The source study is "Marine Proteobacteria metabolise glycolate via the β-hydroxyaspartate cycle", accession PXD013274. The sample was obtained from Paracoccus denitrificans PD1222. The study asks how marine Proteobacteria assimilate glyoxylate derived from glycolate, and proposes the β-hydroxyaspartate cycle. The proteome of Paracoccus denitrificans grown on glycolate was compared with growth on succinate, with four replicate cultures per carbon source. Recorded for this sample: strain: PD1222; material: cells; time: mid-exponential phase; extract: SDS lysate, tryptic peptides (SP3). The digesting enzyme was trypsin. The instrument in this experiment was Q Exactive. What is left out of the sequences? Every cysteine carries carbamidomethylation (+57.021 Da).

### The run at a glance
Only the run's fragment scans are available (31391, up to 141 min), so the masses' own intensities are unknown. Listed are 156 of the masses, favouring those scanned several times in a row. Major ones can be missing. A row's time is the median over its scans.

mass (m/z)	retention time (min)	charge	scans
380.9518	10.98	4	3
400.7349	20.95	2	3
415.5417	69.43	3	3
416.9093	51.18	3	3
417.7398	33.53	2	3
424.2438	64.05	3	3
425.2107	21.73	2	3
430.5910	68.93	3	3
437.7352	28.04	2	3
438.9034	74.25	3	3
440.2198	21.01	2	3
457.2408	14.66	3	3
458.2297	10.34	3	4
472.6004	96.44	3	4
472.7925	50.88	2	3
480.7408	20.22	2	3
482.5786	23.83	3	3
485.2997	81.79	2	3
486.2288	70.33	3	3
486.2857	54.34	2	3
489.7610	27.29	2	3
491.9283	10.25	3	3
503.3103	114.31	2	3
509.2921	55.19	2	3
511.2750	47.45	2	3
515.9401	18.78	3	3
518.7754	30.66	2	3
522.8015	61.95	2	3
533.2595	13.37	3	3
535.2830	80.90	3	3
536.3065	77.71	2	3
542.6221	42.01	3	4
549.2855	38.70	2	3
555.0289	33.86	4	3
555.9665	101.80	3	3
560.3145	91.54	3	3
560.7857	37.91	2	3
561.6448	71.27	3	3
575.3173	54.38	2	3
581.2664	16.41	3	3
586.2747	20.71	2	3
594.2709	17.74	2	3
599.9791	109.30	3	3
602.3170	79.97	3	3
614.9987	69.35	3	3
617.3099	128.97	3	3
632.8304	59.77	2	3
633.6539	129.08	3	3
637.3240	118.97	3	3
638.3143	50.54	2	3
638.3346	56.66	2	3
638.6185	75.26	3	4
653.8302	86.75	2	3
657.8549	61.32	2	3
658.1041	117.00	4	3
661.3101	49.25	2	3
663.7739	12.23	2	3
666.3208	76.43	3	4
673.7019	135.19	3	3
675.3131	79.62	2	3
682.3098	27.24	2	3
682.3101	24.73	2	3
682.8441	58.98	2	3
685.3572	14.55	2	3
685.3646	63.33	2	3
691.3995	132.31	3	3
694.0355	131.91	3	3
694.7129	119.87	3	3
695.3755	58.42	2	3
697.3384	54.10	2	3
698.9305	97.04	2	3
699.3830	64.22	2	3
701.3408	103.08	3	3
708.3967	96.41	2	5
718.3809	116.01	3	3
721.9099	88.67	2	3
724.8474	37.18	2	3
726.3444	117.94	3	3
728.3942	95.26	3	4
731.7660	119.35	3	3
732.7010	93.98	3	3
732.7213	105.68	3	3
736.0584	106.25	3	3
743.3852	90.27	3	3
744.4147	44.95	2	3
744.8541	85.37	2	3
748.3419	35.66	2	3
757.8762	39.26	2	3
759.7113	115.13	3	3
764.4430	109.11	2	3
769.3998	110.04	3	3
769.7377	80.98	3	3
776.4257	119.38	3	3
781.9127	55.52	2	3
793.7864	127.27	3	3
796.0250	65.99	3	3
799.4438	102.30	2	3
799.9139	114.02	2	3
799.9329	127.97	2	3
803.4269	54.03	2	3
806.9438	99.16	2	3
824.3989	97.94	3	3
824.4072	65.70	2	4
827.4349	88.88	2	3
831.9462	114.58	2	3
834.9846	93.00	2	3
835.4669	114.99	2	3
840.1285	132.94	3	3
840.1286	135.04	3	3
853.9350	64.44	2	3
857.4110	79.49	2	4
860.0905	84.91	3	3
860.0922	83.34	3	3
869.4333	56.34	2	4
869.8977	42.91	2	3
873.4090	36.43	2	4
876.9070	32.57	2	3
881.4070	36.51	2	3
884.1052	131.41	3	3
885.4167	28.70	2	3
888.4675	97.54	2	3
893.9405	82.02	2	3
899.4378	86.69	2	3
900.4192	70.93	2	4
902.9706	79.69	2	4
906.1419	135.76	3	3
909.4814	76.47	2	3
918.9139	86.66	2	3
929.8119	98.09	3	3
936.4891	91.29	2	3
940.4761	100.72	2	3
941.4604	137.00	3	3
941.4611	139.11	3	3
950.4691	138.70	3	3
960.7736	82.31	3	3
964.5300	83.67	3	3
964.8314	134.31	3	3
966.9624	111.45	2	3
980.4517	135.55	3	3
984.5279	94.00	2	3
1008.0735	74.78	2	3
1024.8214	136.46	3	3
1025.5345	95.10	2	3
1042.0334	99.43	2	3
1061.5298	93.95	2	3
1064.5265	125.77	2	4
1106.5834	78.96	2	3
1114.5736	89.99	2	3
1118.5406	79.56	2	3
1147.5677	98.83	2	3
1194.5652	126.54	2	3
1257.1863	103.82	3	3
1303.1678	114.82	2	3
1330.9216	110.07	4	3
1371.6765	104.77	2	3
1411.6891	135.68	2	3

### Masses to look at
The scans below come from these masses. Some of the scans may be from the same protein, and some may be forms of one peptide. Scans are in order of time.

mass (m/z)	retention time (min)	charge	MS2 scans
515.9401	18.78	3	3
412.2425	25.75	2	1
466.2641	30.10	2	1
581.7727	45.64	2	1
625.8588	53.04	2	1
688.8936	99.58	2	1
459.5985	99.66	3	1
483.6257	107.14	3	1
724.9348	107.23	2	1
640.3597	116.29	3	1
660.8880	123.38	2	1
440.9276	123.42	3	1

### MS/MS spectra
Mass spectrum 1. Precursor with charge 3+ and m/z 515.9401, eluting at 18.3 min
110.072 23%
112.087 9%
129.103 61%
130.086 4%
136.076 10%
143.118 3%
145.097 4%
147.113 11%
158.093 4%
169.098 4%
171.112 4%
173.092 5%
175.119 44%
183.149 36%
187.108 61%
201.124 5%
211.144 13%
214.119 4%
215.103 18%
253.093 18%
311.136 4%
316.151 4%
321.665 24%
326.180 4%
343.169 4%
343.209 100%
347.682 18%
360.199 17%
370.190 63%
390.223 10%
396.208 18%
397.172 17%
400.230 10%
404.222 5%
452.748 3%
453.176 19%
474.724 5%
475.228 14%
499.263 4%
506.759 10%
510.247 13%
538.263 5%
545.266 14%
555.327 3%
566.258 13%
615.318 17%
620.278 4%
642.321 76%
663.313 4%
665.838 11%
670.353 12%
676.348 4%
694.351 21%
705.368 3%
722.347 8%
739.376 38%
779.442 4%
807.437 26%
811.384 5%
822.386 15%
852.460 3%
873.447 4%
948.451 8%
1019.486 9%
Sequences that fit:
  LKAEHDLPPSDPAR: fairly confident
From: chorismate mutase (Pden_3880, A1B8V2)
Labelled peaks: 110.07 -> imm. H, 112.09 -> imm. R-17, 158.09 -> y1-17, 169.10 -> PA internal, 175.12 -> y1, 183.15 -> LP-28 internal, 211.14 -> LP internal, 253.09 -> HD internal, 321.67 -> y6^2, 326.18 -> y3-17, 343.21 -> y3, 347.68 -> b6^2, 370.19 -> y7^2, 397.17 -> PPSD internal, 404.22 -> b7^2, 452.75 -> b8^2, 453.18 -> AEHD internal, 545.27 -> y5, 642.32 -> y6, 676.35 -> b6-18, 694.35 -> b6, 722.35 -> y7-17, 739.38 -> y7, 779.44 -> a7, 807.44 -> b7, 852.46 -> y8

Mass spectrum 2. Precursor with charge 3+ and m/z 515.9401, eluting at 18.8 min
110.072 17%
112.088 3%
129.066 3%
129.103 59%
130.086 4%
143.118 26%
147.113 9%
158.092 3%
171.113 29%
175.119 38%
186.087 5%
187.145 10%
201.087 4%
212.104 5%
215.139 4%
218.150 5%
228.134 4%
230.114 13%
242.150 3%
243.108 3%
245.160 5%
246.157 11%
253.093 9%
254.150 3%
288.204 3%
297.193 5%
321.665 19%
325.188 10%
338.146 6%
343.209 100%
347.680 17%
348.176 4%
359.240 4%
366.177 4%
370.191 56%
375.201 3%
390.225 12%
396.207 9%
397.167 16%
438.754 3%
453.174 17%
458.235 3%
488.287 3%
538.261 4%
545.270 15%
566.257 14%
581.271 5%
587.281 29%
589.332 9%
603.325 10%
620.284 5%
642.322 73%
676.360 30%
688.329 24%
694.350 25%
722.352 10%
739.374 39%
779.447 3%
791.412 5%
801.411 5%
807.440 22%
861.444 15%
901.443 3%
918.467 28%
The same precursor as scan 1. The peaks in common include that scan's b7, y1, y3, y5, y6, y6^2, y7 and y7^2.
Sequences that fit:
  LKAEHDLPPSDPAR: confident
From: chorismate mutase (Pden_3880, A1B8V2)
Labelled peaks: 110.07 -> imm. H, 112.09 -> imm. R-17, 158.09 -> y1-17, 175.12 -> y1, 201.09 -> AE internal, 246.16 -> y2, 253.09 -> HD internal, 321.67 -> y6^2, 338.15 -> AEH internal, 343.21 -> y3, 347.68 -> b6^2, 366.18 -> HDL internal, 370.19 -> y7^2, 453.17 -> AEHD internal, 458.24 -> y4, 545.27 -> y5, 642.32 -> y6, 694.35 -> b6, 722.35 -> y7-17, 739.37 -> y7, 779.45 -> a7, 807.44 -> b7

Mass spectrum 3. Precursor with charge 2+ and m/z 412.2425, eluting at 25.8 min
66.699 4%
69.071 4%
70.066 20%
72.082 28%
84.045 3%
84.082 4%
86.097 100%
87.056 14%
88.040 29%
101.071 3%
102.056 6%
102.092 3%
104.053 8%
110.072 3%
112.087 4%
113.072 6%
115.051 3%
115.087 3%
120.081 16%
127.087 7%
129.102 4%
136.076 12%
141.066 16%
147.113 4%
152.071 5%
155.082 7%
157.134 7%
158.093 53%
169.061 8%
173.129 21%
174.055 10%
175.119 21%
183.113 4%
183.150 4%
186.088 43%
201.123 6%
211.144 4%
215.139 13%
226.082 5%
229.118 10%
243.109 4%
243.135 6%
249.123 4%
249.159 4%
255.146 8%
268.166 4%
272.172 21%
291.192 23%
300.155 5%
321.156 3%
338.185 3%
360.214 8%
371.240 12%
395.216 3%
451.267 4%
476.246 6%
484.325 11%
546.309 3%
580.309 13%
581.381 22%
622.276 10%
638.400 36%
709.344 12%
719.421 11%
Sequences that fit:
  NAGPLVPR: confident
From: Uncharacterized protein (Pden_0978, A1B0P5)
Labelled peaks: 70.07 -> imm. P, 72.08 -> imm. V, 86.10 -> imm. L/I, 87.06 -> a1, 112.09 -> imm. R-17, 127.09 -> GP-28 internal, 155.08 -> GP internal, 158.09 -> a2, 169.06 -> b2-17, 175.12 -> y1, 183.15 -> PL-28 internal, 186.09 -> b2, 211.14 -> PL internal, 226.08 -> b3-17, 243.11 -> b3, 255.15 -> y2-17, 268.17 -> GPL internal, 272.17 -> y2, 291.19 -> y5^2, 371.24 -> y3, 484.33 -> y4, 581.38 -> y5, 638.40 -> y6

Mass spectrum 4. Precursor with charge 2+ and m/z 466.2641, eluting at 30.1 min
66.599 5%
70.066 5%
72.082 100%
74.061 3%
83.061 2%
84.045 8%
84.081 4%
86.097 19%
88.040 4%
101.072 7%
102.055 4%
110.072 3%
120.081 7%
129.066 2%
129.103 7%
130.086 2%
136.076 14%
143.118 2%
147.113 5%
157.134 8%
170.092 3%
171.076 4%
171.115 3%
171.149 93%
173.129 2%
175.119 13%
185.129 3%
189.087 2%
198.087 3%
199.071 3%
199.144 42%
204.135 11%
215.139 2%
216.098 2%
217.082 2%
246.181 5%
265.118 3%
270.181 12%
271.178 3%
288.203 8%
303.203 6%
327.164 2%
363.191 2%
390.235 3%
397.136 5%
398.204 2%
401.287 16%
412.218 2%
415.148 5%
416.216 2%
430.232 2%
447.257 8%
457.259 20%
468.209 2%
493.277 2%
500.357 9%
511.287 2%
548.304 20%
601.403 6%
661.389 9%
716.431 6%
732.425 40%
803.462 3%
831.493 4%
Sequences that fit:
  QSDTVILR: confident
From: Uncharacterized protein (Pden_0978, A1B0P5)
Labelled peaks: 72.08 -> imm. V, 74.06 -> imm. T, 84.05 -> imm. Q-17, 86.10 -> imm. L/I, 88.04 -> imm. D, 101.07 -> a1, 175.12 -> y1, 198.09 -> b2-18, 199.07 -> b2-17, 216.10 -> b2, 271.18 -> y2-17, 288.20 -> y2, 401.29 -> y3, 415.15 -> b4-17, 457.26 -> precursor-18^2, 500.36 -> y4, 601.40 -> y5, 716.43 -> y6, 803.46 -> y7
Likely also present: VVAITGSVGK/2 at m/z 465.78, with 147.11 -> y1, 199.14 -> b2, 204.14 -> y2, 270.18 -> b3, 303.20 -> y3, 390.24 -> y4, 447.26 -> y5, 548.30 -> y6, 661.39 -> y7, 732.43 -> y8, 831.49 -> y9

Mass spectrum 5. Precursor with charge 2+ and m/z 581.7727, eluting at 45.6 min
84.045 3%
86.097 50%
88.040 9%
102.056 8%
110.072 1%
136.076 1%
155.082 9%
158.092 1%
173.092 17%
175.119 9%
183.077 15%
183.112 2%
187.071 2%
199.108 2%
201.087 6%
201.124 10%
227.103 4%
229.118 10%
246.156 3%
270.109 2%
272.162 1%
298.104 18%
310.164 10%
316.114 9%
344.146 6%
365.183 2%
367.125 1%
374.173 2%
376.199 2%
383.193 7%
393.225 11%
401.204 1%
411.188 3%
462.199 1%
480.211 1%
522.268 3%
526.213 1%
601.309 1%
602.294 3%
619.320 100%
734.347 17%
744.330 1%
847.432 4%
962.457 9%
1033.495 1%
Sequences that fit:
  EADLDPEFAR: confident
From: chorismate mutase (Pden_3880, A1B8V2)
Labelled peaks: 84.05 -> imm. E-18, 86.10 -> imm. L/I, 88.04 -> imm. D, 102.06 -> a1, 158.09 -> y1-17, 173.09 -> a2, 175.12 -> y1, 183.08 -> b2-18, 187.07 -> AD internal, 199.11 -> PE-28 internal, 201.09 -> b2, 201.12 -> DL-28 internal, 227.10 -> PE internal, 229.12 -> DL internal, 246.16 -> y2, 298.10 -> b3-18, 310.16 -> y5^2, 316.11 -> b3, 344.15 -> DLD internal, 374.17 -> PEF internal, 376.20 -> y3-17, 393.23 -> y3, 411.19 -> b4-18, 522.27 -> y4, 526.21 -> b5-18, 601.31 -> y5-18, 602.29 -> y5-17, 619.32 -> y5, 734.35 -> y6, 847.43 -> y7, 962.46 -> y8, 1033.50 -> y9

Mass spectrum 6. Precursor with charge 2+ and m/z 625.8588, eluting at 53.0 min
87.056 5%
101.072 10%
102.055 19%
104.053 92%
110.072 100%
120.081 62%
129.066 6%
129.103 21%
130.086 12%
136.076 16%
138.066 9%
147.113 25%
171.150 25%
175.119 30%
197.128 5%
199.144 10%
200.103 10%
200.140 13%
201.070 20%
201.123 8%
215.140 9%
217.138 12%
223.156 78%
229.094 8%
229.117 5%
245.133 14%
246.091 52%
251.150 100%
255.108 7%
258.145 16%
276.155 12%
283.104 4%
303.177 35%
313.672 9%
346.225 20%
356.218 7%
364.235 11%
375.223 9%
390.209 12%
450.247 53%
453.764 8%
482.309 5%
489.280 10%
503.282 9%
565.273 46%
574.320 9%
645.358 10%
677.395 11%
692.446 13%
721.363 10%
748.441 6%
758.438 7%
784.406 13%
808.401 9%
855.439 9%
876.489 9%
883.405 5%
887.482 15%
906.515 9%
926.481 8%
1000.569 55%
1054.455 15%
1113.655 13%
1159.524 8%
Sequences that fit:
  HLLELAAQVEK: confident
From: Uncharacterized protein (Pden_0978, A1B0P5)
Labelled peaks: 101.07 -> imm. Q, 102.06 -> imm. E, 110.07 -> imm. H, 129.10 -> y1-18, 130.09 -> y1-17, 147.11 -> y1, 200.10 -> AQ internal, 201.12 -> VE-28 internal, 223.16 -> a2, 229.12 -> VE internal, 251.15 -> b2, 258.15 -> y2-18, 276.16 -> y2, 346.23 -> b3-18, 356.22 -> LLE internal, 364.24 -> b3, 375.22 -> y3, 503.28 -> y4, 574.32 -> y5, 645.36 -> y6, 677.40 -> b6, 748.44 -> b7, 758.44 -> y7, 876.49 -> b8, 887.48 -> y8, 1000.57 -> y9, 1113.66 -> y10
Likely also present: GGPGLHYGGSFELGNGAAASAHVSQR/4 at m/z 625.06, with 175.12 -> y1, 303.18 -> y2, 390.21 -> y3, 489.28 -> y4, 784.41 -> y7, 855.44 -> y8, 883.41 -> b10, 926.48 -> y9, 1159.52 -> b12

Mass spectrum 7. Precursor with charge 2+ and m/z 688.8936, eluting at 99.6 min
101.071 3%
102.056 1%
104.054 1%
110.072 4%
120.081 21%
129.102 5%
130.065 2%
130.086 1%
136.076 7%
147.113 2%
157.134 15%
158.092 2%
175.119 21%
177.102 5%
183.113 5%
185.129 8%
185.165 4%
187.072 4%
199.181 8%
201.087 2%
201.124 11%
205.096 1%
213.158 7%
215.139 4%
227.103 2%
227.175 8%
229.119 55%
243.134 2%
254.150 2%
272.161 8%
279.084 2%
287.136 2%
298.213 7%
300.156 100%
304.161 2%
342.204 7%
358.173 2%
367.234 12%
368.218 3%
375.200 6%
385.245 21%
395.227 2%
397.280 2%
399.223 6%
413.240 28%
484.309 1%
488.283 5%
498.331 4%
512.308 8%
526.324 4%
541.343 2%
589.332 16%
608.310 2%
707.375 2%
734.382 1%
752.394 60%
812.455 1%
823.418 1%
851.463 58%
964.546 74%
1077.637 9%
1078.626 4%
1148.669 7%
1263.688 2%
Sequences that fit:
  LDAILVYTLAER: confident
From: chorismate mutase (Pden_3880, A1B8V2)
Labelled peaks: 102.06 -> imm. E, 136.08 -> imm. Y, 157.13 -> AI-28 internal, 158.09 -> y1-17, 175.12 -> y1, 185.13 -> AI internal, 185.17 -> LV-28 internal, 187.07 -> DA internal, 199.18 -> IL-28 internal, 201.09 -> AE internal, 201.12 -> a2, 213.16 -> LV internal, 215.14 -> TL internal, 227.18 -> IL internal, 229.12 -> b2, 272.16 -> a3, 287.14 -> y2-17, 298.21 -> AIL internal, 300.16 -> b3, 304.16 -> y2, 358.17 -> y3-17, 375.20 -> y3, 385.25 -> a4, 395.23 -> b4-18, 397.28 -> AILV internal, 413.24 -> b4, 488.28 -> y4, 498.33 -> a5, 526.32 -> b5, 589.33 -> y5, 734.38 -> y6-18, 752.39 -> y6, 851.46 -> y7, 964.55 -> y8, 1077.64 -> y9, 1148.67 -> y10, 1263.69 -> y11

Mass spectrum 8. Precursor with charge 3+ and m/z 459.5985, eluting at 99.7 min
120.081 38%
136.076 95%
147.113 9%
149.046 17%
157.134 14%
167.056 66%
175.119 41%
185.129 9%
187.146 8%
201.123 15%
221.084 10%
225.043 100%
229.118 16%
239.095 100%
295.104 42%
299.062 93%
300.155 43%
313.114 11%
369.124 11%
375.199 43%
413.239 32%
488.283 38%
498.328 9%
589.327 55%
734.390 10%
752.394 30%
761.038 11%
Same neutral mass as scan 7, at another charge and at about the same time. Recurring here: that scan's b2, b3, b4, y1, y3, y4, y5 and y6.
Sequences that fit:
  LDAILVYTLAER: confident
From: chorismate mutase (Pden_3880, A1B8V2)
Labelled peaks: 136.08 -> imm. Y, 157.13 -> AI-28 internal, 175.12 -> y1, 185.13 -> AI internal, 201.12 -> a2, 229.12 -> b2, 300.16 -> b3, 375.20 -> y3, 413.24 -> b4, 488.28 -> y4, 589.33 -> y5, 734.39 -> y6-18, 752.39 -> y6

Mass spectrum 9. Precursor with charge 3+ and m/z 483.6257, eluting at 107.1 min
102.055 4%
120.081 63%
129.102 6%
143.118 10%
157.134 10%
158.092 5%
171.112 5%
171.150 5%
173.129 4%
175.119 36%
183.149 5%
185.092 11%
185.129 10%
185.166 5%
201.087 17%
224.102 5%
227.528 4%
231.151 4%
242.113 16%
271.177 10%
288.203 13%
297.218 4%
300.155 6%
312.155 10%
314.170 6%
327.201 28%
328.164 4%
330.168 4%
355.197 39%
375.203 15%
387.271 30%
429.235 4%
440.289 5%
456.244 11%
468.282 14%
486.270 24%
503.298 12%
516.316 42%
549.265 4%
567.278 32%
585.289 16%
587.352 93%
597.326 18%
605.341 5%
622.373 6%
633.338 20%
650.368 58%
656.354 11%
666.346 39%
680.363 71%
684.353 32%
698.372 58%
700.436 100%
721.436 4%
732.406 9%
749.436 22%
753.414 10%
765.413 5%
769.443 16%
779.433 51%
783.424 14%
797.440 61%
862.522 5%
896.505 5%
Sequences that fit:
  KFLNFVIAEVIR: confident
From: chorismate mutase (Pden_3880, A1B8V2)
Labelled peaks: 102.06 -> imm. E, 120.08 -> imm. F, 157.13 -> IA-28 internal, 158.09 -> y1-17, 175.12 -> y1, 185.13 -> IA internal, 201.09 -> AE internal, 271.18 -> y2-17, 288.20 -> y2, 300.16 -> AEV internal, 314.17 -> IAE internal, 375.20 -> FLN internal, 387.27 -> y3, 486.27 -> b4-17, 503.30 -> b4, 516.32 -> y4, 587.35 -> y5, 622.37 -> a5, 633.34 -> b5-17, 650.37 -> b5, 700.44 -> y6, 721.44 -> a6, 732.41 -> b6-17, 749.44 -> b6, 862.52 -> b7

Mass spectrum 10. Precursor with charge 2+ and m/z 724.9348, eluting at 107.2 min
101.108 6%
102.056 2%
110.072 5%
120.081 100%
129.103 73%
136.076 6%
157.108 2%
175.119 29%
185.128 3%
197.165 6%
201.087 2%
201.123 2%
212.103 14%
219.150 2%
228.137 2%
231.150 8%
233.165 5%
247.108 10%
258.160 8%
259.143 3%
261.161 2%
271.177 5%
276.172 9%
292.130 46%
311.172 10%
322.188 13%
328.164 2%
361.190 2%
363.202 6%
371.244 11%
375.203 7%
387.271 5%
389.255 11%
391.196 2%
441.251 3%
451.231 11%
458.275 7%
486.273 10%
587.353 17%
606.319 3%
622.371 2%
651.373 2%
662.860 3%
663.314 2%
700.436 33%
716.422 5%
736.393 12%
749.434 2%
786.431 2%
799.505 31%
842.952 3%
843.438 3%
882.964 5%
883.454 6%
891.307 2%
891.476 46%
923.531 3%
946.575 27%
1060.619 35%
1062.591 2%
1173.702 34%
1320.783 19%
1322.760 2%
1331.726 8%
The same neutral mass as scan 9, at another charge and at about the same time. The peaks in common include scan 9's b6, y1, y3, y5 and y6.
Sequences that fit:
  KFLNFVIAEVIR: confident
From: chorismate mutase (Pden_3880, A1B8V2)
Labelled peaks: 101.11 -> a1, 102.06 -> imm. E, 120.08 -> imm. F, 157.11 -> y1-18, 175.12 -> y1, 185.13 -> IA internal, 201.09 -> AE internal, 228.14 -> LN internal, 233.17 -> FL-28 internal, 258.16 -> b2-18, 259.14 -> b2-17, 261.16 -> FL internal, 271.18 -> y2-17, 276.17 -> b2, 361.19 -> NFV internal, 371.24 -> b3-18, 375.20 -> FLN internal, 387.27 -> y3, 389.26 -> b3, 458.28 -> b8-18^2, 486.27 -> b4-17, 587.35 -> y5, 700.44 -> y6, 716.42 -> precursor-17^2, 749.43 -> b6, 799.51 -> y7, 946.58 -> y8, 1060.62 -> y9, 1062.59 -> b9, 1173.70 -> y10
Likely also present: SGFVPNVFLALAHRPDEFR/3 at m/z 724.72, with 292.13 -> b3, 322.19 -> y2, 391.20 -> b4, 451.23 -> y3, 663.31 -> y5

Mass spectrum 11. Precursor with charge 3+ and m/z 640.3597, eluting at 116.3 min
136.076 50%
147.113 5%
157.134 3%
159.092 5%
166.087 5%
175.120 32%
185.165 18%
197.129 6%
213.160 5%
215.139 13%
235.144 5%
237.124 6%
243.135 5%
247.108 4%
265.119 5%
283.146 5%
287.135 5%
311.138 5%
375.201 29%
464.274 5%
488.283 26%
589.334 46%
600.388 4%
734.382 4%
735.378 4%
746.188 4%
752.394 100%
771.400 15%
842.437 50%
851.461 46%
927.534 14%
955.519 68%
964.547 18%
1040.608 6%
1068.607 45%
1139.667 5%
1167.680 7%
Relative to scan 8, this peptide measures about 542.28 Da heavier. Shared peaks include that scan's y1, y3, y4, y5 and y6. Moved by the same mass: scan 8's b2 to 771.40 (b7 here), b3 to 842.44 (b8 here), b4 to 955.52 (b9 here).
Sequences that fit:
  ASIDRLDAILVYTLAER: confident
From: chorismate mutase (Pden_3880, A1B8V2)
Labelled peaks: 136.08 -> imm. Y, 175.12 -> y1, 185.17 -> LV-28 internal, 197.13 -> TL-18 internal, 213.16 -> LV internal, 215.14 -> TL internal, 237.12 -> YT-28 internal, 247.11 -> YT-18 internal, 265.12 -> YT internal, 287.14 -> y2-17, 375.20 -> y3, 488.28 -> y4, 589.33 -> y5, 734.38 -> y6-18, 752.39 -> y6, 771.40 -> b7, 842.44 -> b8, 851.46 -> y7, 955.52 -> b9, 964.55 -> y8, 1040.61 -> a10, 1068.61 -> b10, 1167.68 -> b11

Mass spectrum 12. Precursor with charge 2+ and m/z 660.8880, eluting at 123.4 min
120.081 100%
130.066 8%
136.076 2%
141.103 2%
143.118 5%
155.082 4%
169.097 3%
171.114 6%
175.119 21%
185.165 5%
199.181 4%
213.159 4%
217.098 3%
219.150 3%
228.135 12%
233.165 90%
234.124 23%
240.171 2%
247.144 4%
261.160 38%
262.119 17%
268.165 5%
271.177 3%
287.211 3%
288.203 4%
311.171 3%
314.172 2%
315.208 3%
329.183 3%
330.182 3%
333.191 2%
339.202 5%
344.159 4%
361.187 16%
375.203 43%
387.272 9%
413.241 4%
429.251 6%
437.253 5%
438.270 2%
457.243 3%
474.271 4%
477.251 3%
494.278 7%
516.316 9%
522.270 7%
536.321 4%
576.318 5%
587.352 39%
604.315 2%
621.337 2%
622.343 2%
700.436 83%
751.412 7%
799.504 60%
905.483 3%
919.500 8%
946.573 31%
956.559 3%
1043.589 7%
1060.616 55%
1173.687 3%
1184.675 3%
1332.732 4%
Against scan 10, the neutral mass is about 128.09 Da lighter. Recurring here: that scan's y1, y3, y5, y6, y7, y8 and y9. Shifted by that mass: scan 10's b3 to 261.16 (b2 here), b6 to 621.34 (b5 here).
Sequences that fit:
  FLNFVIAEVIR: confident
From: chorismate mutase (Pden_3880, A1B8V2)
Labelled peaks: 120.08 -> imm. F, 175.12 -> y1, 185.17 -> VI-28 internal, 213.16 -> VI internal, 219.15 -> FV-28 internal, 228.14 -> LN internal, 233.17 -> a2, 234.12 -> NF-28 internal, 247.14 -> FV internal, 261.16 -> b2, 262.12 -> NF internal, 271.18 -> y2-17, 288.20 -> y2, 314.17 -> IAE internal, 361.19 -> NFV internal, 375.20 -> b3, 387.27 -> y3, 413.24 -> VIAE internal, 474.27 -> LNFV internal, 494.28 -> a4, 516.32 -> y4, 522.27 -> b4, 587.35 -> y5, 604.32 -> b5-17, 621.34 -> b5, 700.44 -> y6, 799.50 -> y7, 946.57 -> y8, 1043.59 -> y9-17, 1060.62 -> y9

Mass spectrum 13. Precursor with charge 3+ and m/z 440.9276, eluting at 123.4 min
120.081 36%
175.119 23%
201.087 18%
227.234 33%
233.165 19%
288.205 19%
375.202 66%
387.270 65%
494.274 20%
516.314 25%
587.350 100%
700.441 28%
The same neutral mass as scan 12, in a different charge state and at about the same time. Shared peaks include that scan's b3, y1, y2, y3, y4, y5 and y6.
Sequences that fit:
  FLNFVIAEVIR: confident
From: chorismate mutase (Pden_3880, A1B8V2)
Labelled peaks: 120.08 -> imm. F, 175.12 -> y1, 201.09 -> AE internal, 233.17 -> a2, 288.21 -> y2, 375.20 -> b3, 387.27 -> y3, 516.31 -> y4, 587.35 -> y5, 700.44 -> y6

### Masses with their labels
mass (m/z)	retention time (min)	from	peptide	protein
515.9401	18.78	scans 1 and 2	LKAEHDLPPSDPAR	chorismate mutase (A1B8V2)
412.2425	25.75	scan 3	NAGPLVPR	Uncharacterized protein (A1B0P5)
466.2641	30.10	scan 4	QSDTVILR	Uncharacterized protein (A1B0P5)
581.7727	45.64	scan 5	EADLDPEFAR	chorismate mutase (A1B8V2)
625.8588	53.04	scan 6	HLLELAAQVEK	Uncharacterized protein (A1B0P5)
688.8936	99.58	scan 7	LDAILVYTLAER	chorismate mutase (A1B8V2)
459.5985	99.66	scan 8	LDAILVYTLAER	chorismate mutase (A1B8V2)
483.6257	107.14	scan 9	KFLNFVIAEVIR	chorismate mutase (A1B8V2)
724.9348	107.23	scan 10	KFLNFVIAEVIR	chorismate mutase (A1B8V2)
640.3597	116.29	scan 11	ASIDRLDAILVYTLAER	chorismate mutase (A1B8V2)
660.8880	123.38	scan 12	FLNFVIAEVIR	chorismate mutase (A1B8V2)
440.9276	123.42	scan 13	FLNFVIAEVIR	chorismate mutase (A1B8V2)

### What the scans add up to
- Scans 1, 2, 5, 7, 8, 9, 10, 11, 12 and 13: 6 peptides of chorismate mutase (Pden_3880, A1B8V2). These scans cover residues 35-51, 61-74 and 88-109 of its 116 residues.
- Scans 3, 4 and 6: 3 peptides of Uncharacterized protein (Pden_0978, A1B0P5). These scans cover residues 53-60, 68-75 and 94-104 of its 111 residues.